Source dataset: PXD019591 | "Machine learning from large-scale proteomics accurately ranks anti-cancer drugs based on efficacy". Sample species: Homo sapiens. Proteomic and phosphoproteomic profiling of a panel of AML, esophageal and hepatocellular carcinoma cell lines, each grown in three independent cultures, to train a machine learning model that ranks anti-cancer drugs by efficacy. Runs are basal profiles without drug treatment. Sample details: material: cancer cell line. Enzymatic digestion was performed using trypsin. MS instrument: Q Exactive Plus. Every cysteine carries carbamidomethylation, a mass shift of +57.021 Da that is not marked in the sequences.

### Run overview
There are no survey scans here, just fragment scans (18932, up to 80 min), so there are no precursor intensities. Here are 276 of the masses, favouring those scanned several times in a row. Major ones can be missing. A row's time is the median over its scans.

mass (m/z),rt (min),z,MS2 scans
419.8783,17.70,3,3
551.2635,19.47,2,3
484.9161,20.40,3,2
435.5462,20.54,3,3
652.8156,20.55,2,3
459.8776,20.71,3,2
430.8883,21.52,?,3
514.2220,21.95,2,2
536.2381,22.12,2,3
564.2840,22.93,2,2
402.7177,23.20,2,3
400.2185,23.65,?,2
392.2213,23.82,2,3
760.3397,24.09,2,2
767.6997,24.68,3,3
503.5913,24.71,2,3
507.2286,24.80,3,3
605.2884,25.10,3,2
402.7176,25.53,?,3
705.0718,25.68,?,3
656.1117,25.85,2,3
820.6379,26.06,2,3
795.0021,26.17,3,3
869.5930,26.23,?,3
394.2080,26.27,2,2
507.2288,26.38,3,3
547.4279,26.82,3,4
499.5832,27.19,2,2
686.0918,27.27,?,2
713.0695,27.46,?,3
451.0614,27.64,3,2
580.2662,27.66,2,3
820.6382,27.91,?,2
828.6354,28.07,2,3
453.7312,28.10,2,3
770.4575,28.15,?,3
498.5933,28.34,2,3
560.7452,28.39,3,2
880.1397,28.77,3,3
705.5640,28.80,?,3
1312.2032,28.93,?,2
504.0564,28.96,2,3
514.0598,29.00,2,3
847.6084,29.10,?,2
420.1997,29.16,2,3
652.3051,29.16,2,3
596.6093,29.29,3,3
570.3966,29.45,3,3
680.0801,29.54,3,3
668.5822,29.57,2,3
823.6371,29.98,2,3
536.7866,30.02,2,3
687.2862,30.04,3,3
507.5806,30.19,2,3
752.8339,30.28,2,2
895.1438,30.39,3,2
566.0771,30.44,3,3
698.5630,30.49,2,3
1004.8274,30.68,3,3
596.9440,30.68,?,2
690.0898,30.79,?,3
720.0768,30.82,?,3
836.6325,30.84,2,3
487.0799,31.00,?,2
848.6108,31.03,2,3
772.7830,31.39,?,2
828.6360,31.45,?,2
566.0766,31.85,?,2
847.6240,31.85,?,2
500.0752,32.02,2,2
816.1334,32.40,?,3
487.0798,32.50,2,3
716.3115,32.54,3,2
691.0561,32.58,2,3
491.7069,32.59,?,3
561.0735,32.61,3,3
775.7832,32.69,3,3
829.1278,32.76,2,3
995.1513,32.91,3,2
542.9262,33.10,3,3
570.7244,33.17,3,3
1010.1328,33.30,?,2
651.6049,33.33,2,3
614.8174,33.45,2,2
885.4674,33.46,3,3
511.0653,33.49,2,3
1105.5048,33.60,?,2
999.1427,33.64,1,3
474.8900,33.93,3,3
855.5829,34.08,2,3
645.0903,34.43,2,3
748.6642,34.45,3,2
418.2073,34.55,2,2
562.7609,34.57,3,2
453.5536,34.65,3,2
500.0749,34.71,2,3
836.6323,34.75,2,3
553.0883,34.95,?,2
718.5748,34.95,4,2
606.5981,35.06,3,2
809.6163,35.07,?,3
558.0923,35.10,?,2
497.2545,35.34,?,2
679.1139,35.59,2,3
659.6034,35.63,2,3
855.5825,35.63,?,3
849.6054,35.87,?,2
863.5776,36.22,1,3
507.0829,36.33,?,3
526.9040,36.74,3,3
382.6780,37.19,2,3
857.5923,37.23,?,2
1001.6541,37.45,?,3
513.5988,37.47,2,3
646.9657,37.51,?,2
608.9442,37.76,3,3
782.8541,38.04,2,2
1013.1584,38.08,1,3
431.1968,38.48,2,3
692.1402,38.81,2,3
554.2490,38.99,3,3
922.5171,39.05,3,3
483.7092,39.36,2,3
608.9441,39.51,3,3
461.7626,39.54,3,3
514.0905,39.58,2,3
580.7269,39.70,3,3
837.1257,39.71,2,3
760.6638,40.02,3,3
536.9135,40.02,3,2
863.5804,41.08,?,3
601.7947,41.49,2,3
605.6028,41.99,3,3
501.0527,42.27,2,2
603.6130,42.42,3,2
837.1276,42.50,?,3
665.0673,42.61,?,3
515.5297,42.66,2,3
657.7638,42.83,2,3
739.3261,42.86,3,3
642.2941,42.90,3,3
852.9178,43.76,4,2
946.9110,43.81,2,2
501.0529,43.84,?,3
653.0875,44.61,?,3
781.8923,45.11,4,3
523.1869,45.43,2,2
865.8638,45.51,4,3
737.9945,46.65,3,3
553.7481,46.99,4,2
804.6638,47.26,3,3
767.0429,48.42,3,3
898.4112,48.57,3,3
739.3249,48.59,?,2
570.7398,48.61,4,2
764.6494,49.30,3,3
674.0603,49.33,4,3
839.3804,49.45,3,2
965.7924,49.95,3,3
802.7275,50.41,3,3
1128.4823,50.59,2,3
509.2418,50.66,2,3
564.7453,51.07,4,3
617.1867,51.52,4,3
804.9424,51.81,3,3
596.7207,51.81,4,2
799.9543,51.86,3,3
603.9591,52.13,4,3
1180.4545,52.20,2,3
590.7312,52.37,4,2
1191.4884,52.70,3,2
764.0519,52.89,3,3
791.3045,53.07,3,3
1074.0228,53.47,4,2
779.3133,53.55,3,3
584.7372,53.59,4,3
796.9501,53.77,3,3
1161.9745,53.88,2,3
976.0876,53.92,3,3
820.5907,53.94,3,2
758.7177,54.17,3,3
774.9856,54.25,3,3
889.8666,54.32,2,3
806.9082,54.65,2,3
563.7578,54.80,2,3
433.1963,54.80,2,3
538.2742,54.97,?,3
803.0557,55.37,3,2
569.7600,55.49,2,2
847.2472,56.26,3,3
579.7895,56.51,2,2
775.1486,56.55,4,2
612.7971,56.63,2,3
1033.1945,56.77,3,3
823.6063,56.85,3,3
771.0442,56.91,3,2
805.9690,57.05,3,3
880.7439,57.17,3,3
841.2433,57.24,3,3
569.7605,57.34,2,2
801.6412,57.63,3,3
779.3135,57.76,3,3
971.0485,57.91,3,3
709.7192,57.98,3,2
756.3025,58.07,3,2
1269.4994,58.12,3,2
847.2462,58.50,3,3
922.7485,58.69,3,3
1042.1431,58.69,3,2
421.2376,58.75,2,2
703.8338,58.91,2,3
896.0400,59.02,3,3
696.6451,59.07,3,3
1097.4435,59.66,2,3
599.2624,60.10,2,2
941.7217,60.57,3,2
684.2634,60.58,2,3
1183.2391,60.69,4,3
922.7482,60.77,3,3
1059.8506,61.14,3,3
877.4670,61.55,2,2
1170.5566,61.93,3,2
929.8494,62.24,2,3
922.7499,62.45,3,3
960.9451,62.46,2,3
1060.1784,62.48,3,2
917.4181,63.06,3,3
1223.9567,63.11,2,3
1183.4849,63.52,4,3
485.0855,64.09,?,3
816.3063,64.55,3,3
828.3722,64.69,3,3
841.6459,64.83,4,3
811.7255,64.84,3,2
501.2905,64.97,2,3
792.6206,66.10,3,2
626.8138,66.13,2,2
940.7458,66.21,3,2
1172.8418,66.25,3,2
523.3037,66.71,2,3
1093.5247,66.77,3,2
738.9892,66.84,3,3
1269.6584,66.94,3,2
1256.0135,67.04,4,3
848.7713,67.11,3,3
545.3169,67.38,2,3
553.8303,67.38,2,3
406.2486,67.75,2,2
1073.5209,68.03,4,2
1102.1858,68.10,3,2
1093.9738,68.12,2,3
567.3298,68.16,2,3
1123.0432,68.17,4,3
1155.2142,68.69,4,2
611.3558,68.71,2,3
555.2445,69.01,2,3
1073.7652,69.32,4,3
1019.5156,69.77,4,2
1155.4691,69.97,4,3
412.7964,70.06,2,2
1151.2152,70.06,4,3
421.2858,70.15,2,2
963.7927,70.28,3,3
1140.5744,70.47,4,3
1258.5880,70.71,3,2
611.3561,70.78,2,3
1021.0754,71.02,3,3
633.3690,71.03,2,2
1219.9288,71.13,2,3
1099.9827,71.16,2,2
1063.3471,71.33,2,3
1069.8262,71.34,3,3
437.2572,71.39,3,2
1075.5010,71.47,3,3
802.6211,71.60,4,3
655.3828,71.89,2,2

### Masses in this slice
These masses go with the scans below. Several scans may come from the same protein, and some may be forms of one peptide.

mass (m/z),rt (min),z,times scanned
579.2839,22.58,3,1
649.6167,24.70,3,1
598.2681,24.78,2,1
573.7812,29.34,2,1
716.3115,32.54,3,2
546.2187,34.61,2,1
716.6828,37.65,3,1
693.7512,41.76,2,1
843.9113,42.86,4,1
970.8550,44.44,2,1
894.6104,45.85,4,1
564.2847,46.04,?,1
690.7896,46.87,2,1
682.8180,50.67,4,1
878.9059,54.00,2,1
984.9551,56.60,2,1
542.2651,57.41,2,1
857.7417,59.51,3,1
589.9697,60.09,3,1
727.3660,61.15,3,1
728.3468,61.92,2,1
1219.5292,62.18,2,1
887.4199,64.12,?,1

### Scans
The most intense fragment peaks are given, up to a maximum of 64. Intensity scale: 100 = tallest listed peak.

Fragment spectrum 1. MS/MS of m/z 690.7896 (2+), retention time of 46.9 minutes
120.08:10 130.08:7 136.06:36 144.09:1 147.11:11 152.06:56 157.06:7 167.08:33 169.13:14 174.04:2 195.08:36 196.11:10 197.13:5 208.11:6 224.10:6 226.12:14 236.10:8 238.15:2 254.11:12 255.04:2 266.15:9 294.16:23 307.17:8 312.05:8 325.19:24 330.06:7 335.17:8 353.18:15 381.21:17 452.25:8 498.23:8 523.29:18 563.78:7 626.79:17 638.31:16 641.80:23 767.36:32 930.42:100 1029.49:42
Peak identities: 120.08 -> imm F, 130.08 -> y1-NH3, 147.11 -> y1, 157.06 -> b2-H3PO4, 169.13 -> int(PV-CO), 197.13 -> int(PV), 254.11 -> b3-H3PO4, 255.04 -> b2, 353.18 -> b4-H3PO4, 381.21 -> y3, 452.25 -> y4, 523.29 -> y5, 563.78 -> y10²⁺, 638.31 -> y6, 641.80 -> prec-H3PO4²⁺, 767.36 -> y7, 930.42 -> y8, 1029.49 -> y9
Leading candidate: SS(+79.97)PVYEDAASFK
Certainty: 80%
Runners-up: S(+79.97)SPVYEDAASFK (15%)
Localization is not certain.
Protein: Src substrate cortactin (CTTN, Q14247)

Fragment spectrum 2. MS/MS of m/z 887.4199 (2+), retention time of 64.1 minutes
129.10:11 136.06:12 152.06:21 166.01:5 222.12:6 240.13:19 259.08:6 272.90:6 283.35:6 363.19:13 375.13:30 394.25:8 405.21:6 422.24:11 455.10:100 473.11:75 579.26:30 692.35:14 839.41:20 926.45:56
Peak identities: 129.10 -> y1-H2O, 222.12 -> b2-H2O, 240.13 -> b2, 363.19 -> y3, 422.24 -> b4-H3PO4, 579.26 -> y5, 692.35 -> y6, 839.41 -> y7, 926.45 -> y8
Leading candidate: (-17.03)-QKS(+79.97)LTNLSFLTDSEK
Certainty: 60%
Runners-up: (-17.03)-QKSLT(+79.97)NLSFLTDSEK (35%)
Localization is not certain.
Protein: Neuron navigator 1 (NAV1, Q8NEY1)

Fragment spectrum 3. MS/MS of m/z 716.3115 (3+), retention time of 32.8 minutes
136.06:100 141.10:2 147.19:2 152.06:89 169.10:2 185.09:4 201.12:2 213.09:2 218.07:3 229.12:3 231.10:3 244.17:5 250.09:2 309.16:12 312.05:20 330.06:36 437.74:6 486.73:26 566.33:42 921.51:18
Peak identities: 213.09 -> b2-H2O, 231.10 -> b2, 244.17 -> y2, 437.74 -> y9-H3PO4²⁺, 486.73 -> y9²⁺, 566.33 -> y5
Leading candidate: ETPRPEGGS(+79.97)PSPAGT(+79.97)PPQPK
Certainty: 35%
Runners-up: ETPRPEGGSPS(+79.97)PAGT(+79.97)PPQPK (15%); ET(+79.97)PRPEGGSPSPAGT(+79.97)PPQPK (5%)
Localization is not certain.
Protein: Junctophilin-2 (JPH2, Q9BR39), if the peptide is right

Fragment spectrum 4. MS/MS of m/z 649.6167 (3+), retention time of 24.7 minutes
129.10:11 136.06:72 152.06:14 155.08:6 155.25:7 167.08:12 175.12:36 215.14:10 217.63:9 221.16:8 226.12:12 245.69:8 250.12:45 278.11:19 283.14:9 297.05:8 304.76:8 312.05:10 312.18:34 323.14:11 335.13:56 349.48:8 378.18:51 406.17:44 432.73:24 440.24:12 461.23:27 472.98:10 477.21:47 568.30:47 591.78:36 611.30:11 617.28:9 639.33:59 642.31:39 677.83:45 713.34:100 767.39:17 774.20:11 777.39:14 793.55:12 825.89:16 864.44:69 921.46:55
Peak identities: 155.08 -> int(PG), 175.12 -> y1, 226.12 -> int(PQ), 283.14 -> int(GPQ), 297.05 -> b2, 312.18 -> y2, 432.73 -> y7²⁺, 440.24 -> y3, 461.23 -> y8²⁺, 568.30 -> y4, 591.78 -> y11²⁺, 639.33 -> y5, 642.31 -> y12²⁺, 677.83 -> y13²⁺, 713.34 -> y14²⁺, 767.39 -> y6, 825.89 -> y17²⁺, 864.44 -> y7, 921.46 -> y8
Leading candidate: ES(+79.97)PGAAATSSSGPQAQQHR
Certainty: 99%
Protein: 7SK snRNA methylphosphate capping enzyme (MEPCE, Q7L2J0)

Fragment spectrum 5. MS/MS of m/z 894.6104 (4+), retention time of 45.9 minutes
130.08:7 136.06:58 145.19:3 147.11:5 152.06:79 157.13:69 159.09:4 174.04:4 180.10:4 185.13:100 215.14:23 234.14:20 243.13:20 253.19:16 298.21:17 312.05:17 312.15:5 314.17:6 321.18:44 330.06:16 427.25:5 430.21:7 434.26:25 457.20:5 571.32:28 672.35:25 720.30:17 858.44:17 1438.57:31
Peak identities: 147.11 -> y1, 157.13 -> a2, 159.09 -> imm W, 185.13 -> b2, 215.14 -> int(LE-CO), 234.14 -> y2, 243.13 -> int(LE), 298.21 -> b3, 314.17 -> int(ALE), 321.18 -> y3, 427.25 -> b4, 430.21 -> int(SEGR), 434.26 -> y4, 571.32 -> y5, 858.44 -> y7
Leading candidate: IALESEGRPEEQM(+15.99)ESDNCS(+79.97)GGDDDWTHLSSK
Certainty: 35%
Runners-up: IALESEGRPEEQM(+15.99)ES(+79.97)DNCSGGDDDWTHLSSK (35%); IALES(+79.97)EGRPEEQM(+15.99)ESDNCSGGDDDWTHLSSK (20%)
Localization is not certain.
Protein: Sequestosome-1 (SQSTM1, Q13501)

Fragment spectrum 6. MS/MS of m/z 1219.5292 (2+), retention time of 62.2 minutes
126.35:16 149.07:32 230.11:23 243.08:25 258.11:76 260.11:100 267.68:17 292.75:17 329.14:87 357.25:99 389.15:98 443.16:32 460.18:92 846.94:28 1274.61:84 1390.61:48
Peak identities: 230.11 -> int(TQ), 243.08 -> b2-NH3, 258.11 -> int(QE), 260.11 -> b2, 329.14 -> int(QEA), 357.25 -> y3, 389.15 -> b3, 443.16 -> b4-NH3, 460.18 -> b4, 1390.61 -> y12
Leading candidate: MQEAMTQEVSDVFSDTTT(+79.97)PIK
Certainty: 50%
Runners-up: MQEAMTQEVSDVFS(+79.97)DTTTPIK (20%); MQEAMTQEVSDVFSDT(+79.97)TTPIK (10%); MQEAMTQEVSDVFSDTT(+79.97)TPIK (10%)
Localization is not certain.
Protein: Vinculin (VCL, P18206)

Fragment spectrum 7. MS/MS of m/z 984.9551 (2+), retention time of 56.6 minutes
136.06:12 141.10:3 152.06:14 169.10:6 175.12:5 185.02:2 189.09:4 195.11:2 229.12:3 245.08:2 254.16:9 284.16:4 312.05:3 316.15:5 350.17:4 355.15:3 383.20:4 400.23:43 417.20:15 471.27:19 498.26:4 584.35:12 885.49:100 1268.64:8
Peak identities: 141.10 -> int(AP-CO), 169.10 -> int(AP), 175.12 -> y1, 189.09 -> b2, 229.12 -> int(LD), 284.16 -> b3-H2O, 316.15 -> int(SLD), 383.20 -> y4-NH3, 400.23 -> y4, 417.20 -> b4, 471.27 -> y5, 498.26 -> b5-H2O, 584.35 -> y6, 885.49 -> y9, 1268.64 -> y13-H3PO4
Leading candidate: TSLDVSNS(+79.97)AEPGFLAPGAR
Certainty: 80%
Runners-up: TSLDVS(+79.97)NSAEPGFLAPGAR (5%)
Localization is not certain.
Protein: Neuron navigator 1 (NAV1, Q8NEY1)

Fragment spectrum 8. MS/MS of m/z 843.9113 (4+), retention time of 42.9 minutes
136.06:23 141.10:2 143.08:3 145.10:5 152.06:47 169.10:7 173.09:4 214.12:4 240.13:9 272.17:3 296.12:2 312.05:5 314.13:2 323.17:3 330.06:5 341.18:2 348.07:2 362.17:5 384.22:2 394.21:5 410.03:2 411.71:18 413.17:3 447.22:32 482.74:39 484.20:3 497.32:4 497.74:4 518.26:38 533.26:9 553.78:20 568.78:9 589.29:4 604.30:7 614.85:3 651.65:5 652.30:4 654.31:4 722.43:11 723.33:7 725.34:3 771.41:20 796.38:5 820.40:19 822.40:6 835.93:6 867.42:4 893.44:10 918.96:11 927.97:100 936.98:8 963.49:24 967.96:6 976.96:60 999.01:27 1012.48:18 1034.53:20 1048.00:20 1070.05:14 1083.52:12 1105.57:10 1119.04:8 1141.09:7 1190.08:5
Peak identities: 141.10 -> int(AP-CO), 143.08 -> int(AA), 145.10 -> a2, 169.10 -> int(AP), 173.09 -> b2, 214.12 -> int(AAA), 240.13 -> int(APA), 272.17 -> y2, 296.12 -> int(PSE-H2O), 314.13 -> int(PSE), 323.17 -> b4-H2O, 341.18 -> b4, 394.21 -> b5-H2O, 413.17 -> int(PAED), 484.20 -> int(PAEDA), 497.32 -> y4, 614.85 -> y11-H3PO4²⁺, 651.65 -> y17³⁺, 722.43 -> y6, 771.41 -> y14-H3PO4²⁺, 820.40 -> y14²⁺, 835.93 -> y15-H3PO4²⁺, 927.97 -> y17-H3PO4²⁺, 963.49 -> y18-H3PO4²⁺, 967.96 -> y17-H2O²⁺, 976.96 -> y17²⁺, 999.01 -> y19-H3PO4²⁺, 1012.48 -> y18²⁺, 1034.53 -> y20-H3PO4²⁺, 1048.00 -> y19²⁺, 1070.05 -> y21-H3PO4²⁺, 1083.52 -> y20²⁺, 1105.57 -> y22-H3PO4²⁺, 1119.04 -> y21²⁺, 1141.09 -> y23-H3PO4²⁺, 1190.08 -> y23²⁺
Leading candidate: TAPAAPAEDAVAAAAAAPSEPSEPSRPS(+79.97)PQPKPR
Certainty: 70%
Runners-up: TAPAAPAEDAVAAAAAAPSEPSEPS(+79.97)RPSPQPKPR (15%); TAPAAPAEDAVAAAAAAPSEPS(+79.97)EPSRPSPQPKPR (5%)
Localization is not certain.
Protein: Pleckstrin homology-like domain family A member 2 (PHLDA2, Q53GA4)

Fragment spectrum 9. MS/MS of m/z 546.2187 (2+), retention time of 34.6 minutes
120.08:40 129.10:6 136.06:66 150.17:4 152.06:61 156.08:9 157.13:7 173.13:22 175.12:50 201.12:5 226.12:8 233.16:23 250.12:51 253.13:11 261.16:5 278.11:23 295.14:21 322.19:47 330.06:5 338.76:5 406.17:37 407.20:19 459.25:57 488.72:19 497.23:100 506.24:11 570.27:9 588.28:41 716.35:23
Peak identities: 120.08 -> imm F, 175.12 -> y1, 226.12 -> int(PQ), 278.11 -> b3-H3PO4, 322.19 -> y2, 406.17 -> b4-H3PO4, 407.20 -> y6²⁺, 459.25 -> y3, 497.23 -> prec-H3PO4²⁺, 570.27 -> y4-H2O, 588.28 -> y4, 716.35 -> y5
Leading candidate: (-17.03)-QS(+79.97)PQEHFR
Certainty: 99%
Protein: RNA-binding protein 12B (RBM12B, Q8IXT5)

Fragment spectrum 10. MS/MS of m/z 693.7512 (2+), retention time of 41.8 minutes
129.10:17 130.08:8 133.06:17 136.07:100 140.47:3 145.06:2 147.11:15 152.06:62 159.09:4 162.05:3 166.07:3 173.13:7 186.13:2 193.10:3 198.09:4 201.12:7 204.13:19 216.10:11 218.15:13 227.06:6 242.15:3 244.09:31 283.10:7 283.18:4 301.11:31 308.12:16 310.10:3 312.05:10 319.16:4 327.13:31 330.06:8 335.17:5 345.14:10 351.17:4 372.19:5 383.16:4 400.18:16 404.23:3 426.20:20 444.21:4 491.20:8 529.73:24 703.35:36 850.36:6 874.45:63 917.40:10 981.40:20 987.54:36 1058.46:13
Peak identities: 129.10 -> y1-H2O, 145.06 -> b2, 147.11 -> y1, 186.13 -> y2-H2O, 204.13 -> y2, 308.12 -> b3, 351.17 -> y3, 491.20 -> y9-H3PO4²⁺, 850.36 -> y8-H3PO4, 981.40 -> y9-H3PO4
Leading candidate: SGYMS(+79.97)DSDLM(+15.99)GK
Certainty: 60%
Runners-up: SGYM(+15.99)S(+79.97)DSDLMGK (25%); SGYM(+15.99)SDS(+79.97)DLMGK (5%)
Localization is not certain.
Protein: Neuron navigator 1 (NAV1, Q8NEY1)

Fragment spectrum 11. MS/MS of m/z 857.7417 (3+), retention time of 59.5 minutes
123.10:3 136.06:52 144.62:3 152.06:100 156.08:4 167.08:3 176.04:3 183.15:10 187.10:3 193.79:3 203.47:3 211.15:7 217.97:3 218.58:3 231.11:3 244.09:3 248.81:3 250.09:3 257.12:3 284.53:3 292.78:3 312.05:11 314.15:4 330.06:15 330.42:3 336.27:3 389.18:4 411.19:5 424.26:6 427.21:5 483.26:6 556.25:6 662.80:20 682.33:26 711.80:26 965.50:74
Peak identities: 156.08 -> y1, 257.12 -> y2, 424.26 -> b4, 427.21 -> b9-H3PO4²⁺, 483.26 -> y9²⁺, 556.25 -> b11-H3PO4²⁺, 662.80 -> b13-H3PO4²⁺, 711.80 -> b13²⁺, 965.50 -> y9
Leading candidate: RGPLTSGS(+79.97)DEENVALPLGDNVLTH
Certainty: 40%
Runners-up: RGPLTS(+79.97)GSDEENVALPLGDNVLTH (30%); RGPLT(+79.97)SGSDEENVALPLGDNVLTH (20%)
Localization is not certain.
Protein: Cytoplasmic dynein 1 light intermediate chain 2 (DYNC1LI2, O43237)

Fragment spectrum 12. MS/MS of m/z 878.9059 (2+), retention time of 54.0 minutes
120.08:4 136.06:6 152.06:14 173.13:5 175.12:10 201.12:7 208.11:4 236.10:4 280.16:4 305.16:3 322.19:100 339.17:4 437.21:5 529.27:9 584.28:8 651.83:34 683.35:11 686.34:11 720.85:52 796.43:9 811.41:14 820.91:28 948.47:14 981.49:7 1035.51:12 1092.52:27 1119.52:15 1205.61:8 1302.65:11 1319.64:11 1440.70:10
Peak identities: 120.08 -> imm F, 173.13 -> a2, 175.12 -> y1, 201.12 -> b2, 305.16 -> y2-NH3, 322.19 -> y2, 437.21 -> y3, 584.28 -> y4, 651.83 -> y11²⁺, 683.35 -> y5, 686.34 -> y12-H3PO4²⁺, 811.41 -> y6, 948.47 -> y7, 1092.52 -> y9, 1205.61 -> y10, 1302.65 -> y11
Leading candidate: ISSS(+79.97)PLGSHQVFDFR
Certainty: 95%
Protein: Protein TANC2 (TANC2, Q9HCD6)

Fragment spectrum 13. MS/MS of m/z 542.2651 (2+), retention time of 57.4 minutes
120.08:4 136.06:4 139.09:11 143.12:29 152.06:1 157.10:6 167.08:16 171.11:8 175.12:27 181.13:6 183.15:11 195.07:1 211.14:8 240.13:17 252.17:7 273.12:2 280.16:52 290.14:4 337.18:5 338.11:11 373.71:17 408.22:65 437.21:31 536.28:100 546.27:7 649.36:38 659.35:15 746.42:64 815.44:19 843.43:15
Peak identities: 120.08 -> imm F, 143.12 -> a2, 171.11 -> b2, 175.12 -> y1, 183.15 -> int(PI-CO), 211.14 -> int(PI), 240.13 -> b3-H3PO4, 273.12 -> y2-NH3, 290.14 -> y2, 337.18 -> b4-H3PO4, 338.11 -> b3, 373.71 -> y6²⁺, 408.22 -> y7-H3PO4²⁺, 437.21 -> y3, 536.28 -> y4, 649.36 -> y5, 746.42 -> y6, 815.44 -> y7-H3PO4
Leading candidate: GIS(+79.97)PIVFDR
Certainty: 99%
Protein: YTH domain-containing protein 1 (YTHDC1, Q96MU7)

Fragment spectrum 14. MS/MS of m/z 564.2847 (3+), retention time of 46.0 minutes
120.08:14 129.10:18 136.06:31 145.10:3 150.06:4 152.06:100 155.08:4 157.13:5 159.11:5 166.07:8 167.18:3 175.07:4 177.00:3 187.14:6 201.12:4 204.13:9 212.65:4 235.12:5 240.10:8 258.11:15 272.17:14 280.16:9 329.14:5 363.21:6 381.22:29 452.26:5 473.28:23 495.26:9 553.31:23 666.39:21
Peak identities: 175.07 -> b2, 258.11 -> b3-H2O, 329.14 -> b4-H2O, 381.22 -> y3, 452.26 -> y4, 473.28 -> y9-H3PO4²⁺, 553.31 -> y5, 666.39 -> y6
Leading candidate: SSTAISTS(+79.97)PLLTAPHK
Certainty: 85%
Protein: Cyclic AMP-responsive element-binding protein 3-like protein 1 (CREB3L1, Q96BA8)

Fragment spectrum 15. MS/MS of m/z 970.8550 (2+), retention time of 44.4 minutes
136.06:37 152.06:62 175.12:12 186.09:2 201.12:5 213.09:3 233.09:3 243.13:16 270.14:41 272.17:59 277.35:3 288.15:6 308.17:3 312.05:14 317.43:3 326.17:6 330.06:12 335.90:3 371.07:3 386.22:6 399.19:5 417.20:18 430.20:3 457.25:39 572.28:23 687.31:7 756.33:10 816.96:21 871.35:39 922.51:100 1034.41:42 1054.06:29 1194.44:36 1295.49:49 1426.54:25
Peak identities: 175.12 -> y1, 201.12 -> int(SL), 233.09 -> int(MT), 243.13 -> int(LE), 270.14 -> b3-H2O, 272.17 -> y2, 288.15 -> b3, 386.22 -> y3, 399.19 -> b4-H2O, 417.20 -> b4, 457.25 -> y4, 572.28 -> y5, 687.31 -> y6, 756.33 -> y7-H3PO4, 871.35 -> y8-H3PO4, 1034.41 -> y9-H3PO4, 1194.44 -> y10-H3PO4, 1295.49 -> y11-H3PO4, 1426.54 -> y12-H3PO4
Leading candidate: SSLEMTCYDS(+79.97)DDANPR
Certainty: 99%
Protein: Neuron navigator 1 (NAV1, Q8NEY1)

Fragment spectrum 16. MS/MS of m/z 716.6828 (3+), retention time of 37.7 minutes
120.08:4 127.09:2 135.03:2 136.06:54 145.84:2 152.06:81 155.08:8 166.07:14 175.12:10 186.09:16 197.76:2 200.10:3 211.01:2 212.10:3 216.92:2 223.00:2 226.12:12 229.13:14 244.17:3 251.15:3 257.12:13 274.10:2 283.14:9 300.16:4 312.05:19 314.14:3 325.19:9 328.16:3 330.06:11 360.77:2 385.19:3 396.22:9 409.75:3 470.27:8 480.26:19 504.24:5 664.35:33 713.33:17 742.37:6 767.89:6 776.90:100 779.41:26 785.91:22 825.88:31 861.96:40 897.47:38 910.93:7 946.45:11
Peak identities: 175.12 -> y1, 186.09 -> b3, 200.10 -> int(AGA), 226.12 -> int(PQ), 229.13 -> a4, 251.15 -> int(LH), 257.12 -> b4, 300.16 -> a5, 328.16 -> b5, 385.19 -> b6, 396.22 -> int(GLPQ), 480.26 -> b7-H2O, 664.35 -> y5-H2O, 713.33 -> y11²⁺, 776.90 -> y13-H3PO4²⁺, 779.41 -> y6, 825.88 -> y13²⁺, 861.96 -> y15-H3PO4²⁺, 897.47 -> y16-H3PO4²⁺, 910.93 -> y15²⁺, 946.45 -> y16²⁺
Leading candidate: GAGAAGLPQPPRES(+79.97)PQLHER
Certainty: 90%
Protein: Junctophilin-2 (JPH2, Q9BR39)

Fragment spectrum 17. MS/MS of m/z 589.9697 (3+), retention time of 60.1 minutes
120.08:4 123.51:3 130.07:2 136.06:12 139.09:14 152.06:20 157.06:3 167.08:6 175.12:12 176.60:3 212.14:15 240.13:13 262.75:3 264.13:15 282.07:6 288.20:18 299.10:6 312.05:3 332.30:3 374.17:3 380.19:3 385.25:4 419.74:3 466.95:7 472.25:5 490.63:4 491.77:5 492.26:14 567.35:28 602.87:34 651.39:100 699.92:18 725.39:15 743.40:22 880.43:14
Peak identities: 175.12 -> y1, 288.20 -> y2, 385.25 -> y3, 466.95 -> y12³⁺, 567.35 -> y9²⁺, 602.87 -> y10²⁺, 651.39 -> y11²⁺, 699.92 -> y12²⁺
Leading candidate: SDS(+79.97)PPAPLRPWVPLR
Certainty: 60%
Runners-up: S(+79.97)DSPPAPLRPWVPLR (40%)
Localization is not certain.
Protein: Striated muscle preferentially expressed protein kinase (SPEG, Q15772)

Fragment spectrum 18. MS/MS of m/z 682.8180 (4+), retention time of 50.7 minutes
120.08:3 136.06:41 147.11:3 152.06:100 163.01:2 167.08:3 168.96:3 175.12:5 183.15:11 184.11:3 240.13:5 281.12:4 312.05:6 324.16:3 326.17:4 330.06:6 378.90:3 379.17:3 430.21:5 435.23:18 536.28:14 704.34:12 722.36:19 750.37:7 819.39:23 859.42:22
Peak identities: 175.12 -> y1, 326.17 -> int(PLD), 379.17 -> b4, 430.21 -> y6²⁺, 435.23 -> y3, 536.28 -> y4, 704.34 -> b7, 722.36 -> y5, 750.37 -> y12²⁺, 859.42 -> y6
Leading candidate: GPSHPLDLGTSS(+79.97)PNTSQIHWTPYR
Certainty: 65%
Runners-up: GPSHPLDLGTS(+79.97)SPNTSQIHWTPYR (15%); GPSHPLDLGT(+79.97)SSPNTSQIHWTPYR (10%)
Localization is not certain.
Protein: Vinexin (SORBS3, O60504)

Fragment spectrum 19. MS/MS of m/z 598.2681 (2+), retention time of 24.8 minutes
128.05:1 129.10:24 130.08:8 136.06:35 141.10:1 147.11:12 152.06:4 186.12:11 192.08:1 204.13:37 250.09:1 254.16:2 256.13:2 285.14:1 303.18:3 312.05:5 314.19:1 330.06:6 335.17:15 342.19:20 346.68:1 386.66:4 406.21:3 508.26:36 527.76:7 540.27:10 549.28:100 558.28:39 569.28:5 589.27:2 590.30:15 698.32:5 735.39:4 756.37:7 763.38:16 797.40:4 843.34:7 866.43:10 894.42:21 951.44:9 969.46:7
Peak identities: 129.10 -> y1-H2O, 130.08 -> y1-NH3, 147.11 -> y1, 186.12 -> y2-H2O, 204.13 -> y2, 254.16 -> int(RP), 256.13 -> int(PSA), 314.19 -> a4, 335.17 -> y3, 342.19 -> b4, 346.68 -> b8-H3PO4²⁺, 386.66 -> b8-H2O²⁺, 406.21 -> y4, 508.26 -> b6-H3PO4, 549.28 -> prec-H3PO4²⁺, 590.30 -> y6, 756.37 -> y8-H3PO4, 763.38 -> b9-H3PO4, 843.34 -> b9-H2O, 894.42 -> b10-H3PO4, 951.44 -> b11-H3PO4
Leading candidate: AGGRPS(+79.97)PSAMGK
Certainty: 99%
Protein: La-related protein 4B (LARP4B, Q92615)

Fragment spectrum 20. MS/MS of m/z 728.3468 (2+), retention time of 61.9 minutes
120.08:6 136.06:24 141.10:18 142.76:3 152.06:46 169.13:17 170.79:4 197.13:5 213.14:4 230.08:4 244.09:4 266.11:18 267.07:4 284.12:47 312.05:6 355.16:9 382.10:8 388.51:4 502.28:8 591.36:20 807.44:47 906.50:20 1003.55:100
Peak identities: 120.08 -> imm F, 169.13 -> int(PV-CO), 197.13 -> int(PV), 267.07 -> b2, 284.12 -> b3-H3PO4, 355.16 -> b4-H3PO4, 382.10 -> b3, 502.28 -> y9²⁺, 591.36 -> y5, 807.44 -> y7, 906.50 -> y8, 1003.55 -> y9
Leading candidate: S(+79.97)VDAPVTDVGFLR
Certainty: 99%
Protein: Brain-enriched guanylate kinase-associated protein (BEGAIN, Q9BUH8)

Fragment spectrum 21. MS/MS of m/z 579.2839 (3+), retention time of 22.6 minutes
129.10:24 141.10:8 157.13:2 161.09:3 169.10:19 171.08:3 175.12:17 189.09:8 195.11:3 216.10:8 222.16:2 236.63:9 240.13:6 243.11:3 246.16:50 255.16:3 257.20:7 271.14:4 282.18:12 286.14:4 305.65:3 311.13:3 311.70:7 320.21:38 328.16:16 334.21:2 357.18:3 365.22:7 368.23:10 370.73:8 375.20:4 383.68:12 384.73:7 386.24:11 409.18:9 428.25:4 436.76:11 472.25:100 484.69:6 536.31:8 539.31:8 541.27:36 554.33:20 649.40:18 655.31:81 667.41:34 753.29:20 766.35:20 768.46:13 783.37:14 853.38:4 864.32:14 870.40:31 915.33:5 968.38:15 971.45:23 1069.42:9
Peak identities: 129.10 -> b2²⁺, 141.10 -> int(PA-CO), 161.09 -> int(TS-CO), 169.10 -> int(PA), 171.08 -> int(TS-H2O), 175.12 -> y1, 189.09 -> int(TS), 216.10 -> int(SQ), 236.63 -> y4²⁺, 243.11 -> int(QN), 246.16 -> y2, 257.20 -> b2, 271.14 -> y5-H3PO4²⁺, 282.18 -> int(PAI), 328.16 -> y6-H3PO4²⁺, 334.21 -> b6²⁺, 357.18 -> y3-H2O, 368.23 -> b3-H2O, 375.20 -> y3, 384.73 -> b7²⁺, 386.24 -> b3, 428.25 -> b8²⁺, 472.25 -> y4, 484.69 -> y8²⁺, 536.31 -> b5-H2O, 541.27 -> y5-H3PO4, 554.33 -> b5, 649.40 -> b6-H2O, 655.31 -> y6-H3PO4, 667.41 -> b6, 753.29 -> y6, 768.46 -> b7, 783.37 -> y7-H3PO4, 864.32 -> y7-NH3, 870.40 -> y8-H3PO4, 968.38 -> y8, 971.45 -> y9-H3PO4, 1069.42 -> y9
Leading candidate: KKEPAITSQNS(+79.97)PEAR
Certainty: 99%
Protein: Transcription elongation factor A protein 1 (TCEA1, P23193)

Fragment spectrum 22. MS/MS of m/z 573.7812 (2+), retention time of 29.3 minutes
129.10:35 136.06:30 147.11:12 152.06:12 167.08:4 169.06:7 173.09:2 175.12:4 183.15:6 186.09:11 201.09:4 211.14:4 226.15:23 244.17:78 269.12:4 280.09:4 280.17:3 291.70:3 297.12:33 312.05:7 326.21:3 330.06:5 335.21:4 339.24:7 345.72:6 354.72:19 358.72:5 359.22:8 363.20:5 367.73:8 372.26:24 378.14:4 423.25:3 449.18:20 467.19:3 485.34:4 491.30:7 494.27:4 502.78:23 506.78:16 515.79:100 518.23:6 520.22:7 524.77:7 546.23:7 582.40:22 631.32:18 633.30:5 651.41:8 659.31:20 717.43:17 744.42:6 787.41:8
Peak identities: 129.10 -> y1-H2O, 147.11 -> y1, 169.06 -> b2, 226.15 -> y2-H2O, 244.17 -> y2, 269.12 -> a3, 280.09 -> b3-NH3, 291.70 -> y5²⁺, 297.12 -> b3, 326.21 -> y6-H3PO4²⁺, 339.24 -> int(PIK), 372.26 -> y3, 378.14 -> int(S(+79.97)PI), 467.19 -> b5-H3PO4, 485.34 -> y4, 582.40 -> y5, 651.41 -> y6-H3PO4
Leading candidate: (-17.03)-QGQTS(+79.97)PIKPK
Certainty: 98%
Protein: Protein TANC2 (TANC2, Q9HCD6)

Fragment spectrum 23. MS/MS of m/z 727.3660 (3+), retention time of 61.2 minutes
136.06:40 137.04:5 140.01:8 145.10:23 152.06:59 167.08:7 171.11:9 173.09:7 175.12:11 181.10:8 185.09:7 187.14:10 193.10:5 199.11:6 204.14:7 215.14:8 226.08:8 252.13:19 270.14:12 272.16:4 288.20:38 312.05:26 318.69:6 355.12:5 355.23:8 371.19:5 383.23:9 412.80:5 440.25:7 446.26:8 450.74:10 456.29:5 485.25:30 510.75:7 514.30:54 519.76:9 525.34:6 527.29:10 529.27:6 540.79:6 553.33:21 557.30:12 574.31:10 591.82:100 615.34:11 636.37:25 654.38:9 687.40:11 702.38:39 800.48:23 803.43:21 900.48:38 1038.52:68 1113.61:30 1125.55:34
Peak identities: 145.10 -> a2, 173.09 -> b2, 175.12 -> y1, 252.13 -> b3-H2O, 270.14 -> b3, 272.16 -> int(GIT), 288.20 -> y2, 355.23 -> int(ALGI), 371.19 -> b4, 383.23 -> int(PTAL), 440.25 -> int(PTALG), 450.74 -> y8²⁺, 485.25 -> y9-H3PO4²⁺, 514.30 -> y4, 553.33 -> int(PTALGI), 615.34 -> y5, 702.38 -> y6, 803.43 -> y7, 900.48 -> y8, 1113.61 -> b12
Leading candidate: TAPTALGITLSSS(+79.97)PTSTPELR
Certainty: 95%
Protein: Multiple PDZ domain protein (MPDZ, O75970)

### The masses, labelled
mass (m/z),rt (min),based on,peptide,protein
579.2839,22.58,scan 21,KKEPAITSQNS(+79.97)PEAR,TCEA1
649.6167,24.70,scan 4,ES(+79.97)PGAAATSSSGPQAQQHR,MEPCE
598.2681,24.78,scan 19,AGGRPS(+79.97)PSAMGK,LARP4B
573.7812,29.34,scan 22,(-17.03)-QGQTS(+79.97)PIKPK,TANC2
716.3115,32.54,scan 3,ETPRPEGGS(+79.97)PSPAGT(+79.97)PPQPK (only a guess),"JPH2, if the peptide is right"
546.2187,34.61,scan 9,(-17.03)-QS(+79.97)PQEHFR,RBM12B
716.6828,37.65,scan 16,GAGAAGLPQPPRES(+79.97)PQLHER,JPH2
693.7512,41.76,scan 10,SGYMS(+79.97)DSDLM(+15.99)GK (site uncertain),NAV1
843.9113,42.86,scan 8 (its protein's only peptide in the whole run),TAPAAPAEDAVAAAAAAPSEPSEPSRPS(+79.97)PQPKPR (site uncertain),PHLDA2 (rests on one peptide)
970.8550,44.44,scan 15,SSLEMTCYDS(+79.97)DDANPR,NAV1
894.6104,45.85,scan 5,IALESEGRPEEQM(+15.99)ESDNCS(+79.97)GGDDDWTHLSSK (site uncertain),SQSTM1
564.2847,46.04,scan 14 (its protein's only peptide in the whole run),SSTAISTS(+79.97)PLLTAPHK,CREB3L1 (rests on one peptide)
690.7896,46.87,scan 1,SS(+79.97)PVYEDAASFK (site uncertain),CTTN
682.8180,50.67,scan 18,GPSHPLDLGTSS(+79.97)PNTSQIHWTPYR (site uncertain),SORBS3
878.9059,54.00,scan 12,ISSS(+79.97)PLGSHQVFDFR,TANC2
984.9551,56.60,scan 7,TSLDVSNS(+79.97)AEPGFLAPGAR (site uncertain),NAV1
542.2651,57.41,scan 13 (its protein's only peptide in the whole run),GIS(+79.97)PIVFDR,YTHDC1 (rests on one peptide)
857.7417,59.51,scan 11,RGPLTSGS(+79.97)DEENVALPLGDNVLTH (site uncertain),DYNC1LI2
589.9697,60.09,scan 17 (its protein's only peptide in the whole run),SDS(+79.97)PPAPLRPWVPLR (site uncertain),SPEG (rests on one peptide)
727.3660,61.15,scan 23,TAPTALGITLSSS(+79.97)PTSTPELR,MPDZ
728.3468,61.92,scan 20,S(+79.97)VDAPVTDVGFLR,BEGAIN
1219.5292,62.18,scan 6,MQEAMTQEVSDVFSDTTT(+79.97)PIK (site uncertain),VCL
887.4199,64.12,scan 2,(-17.03)-QKS(+79.97)LTNLSFLTDSEK (site uncertain),NAV1

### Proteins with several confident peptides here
- Scans 2, 7, 10 and 15: 4 peptides of Neuron navigator 1 (NAV1, Q8NEY1). These scans cover residues 88-102, 287-302, 387-398 and 647-665 of its 1877 residues.
- Scans 12 and 22: 2 peptides of Protein TANC2 (TANC2, Q9HCD6). These scans cover residues 1455-1469 and 1973-1982 of its 1990 residues.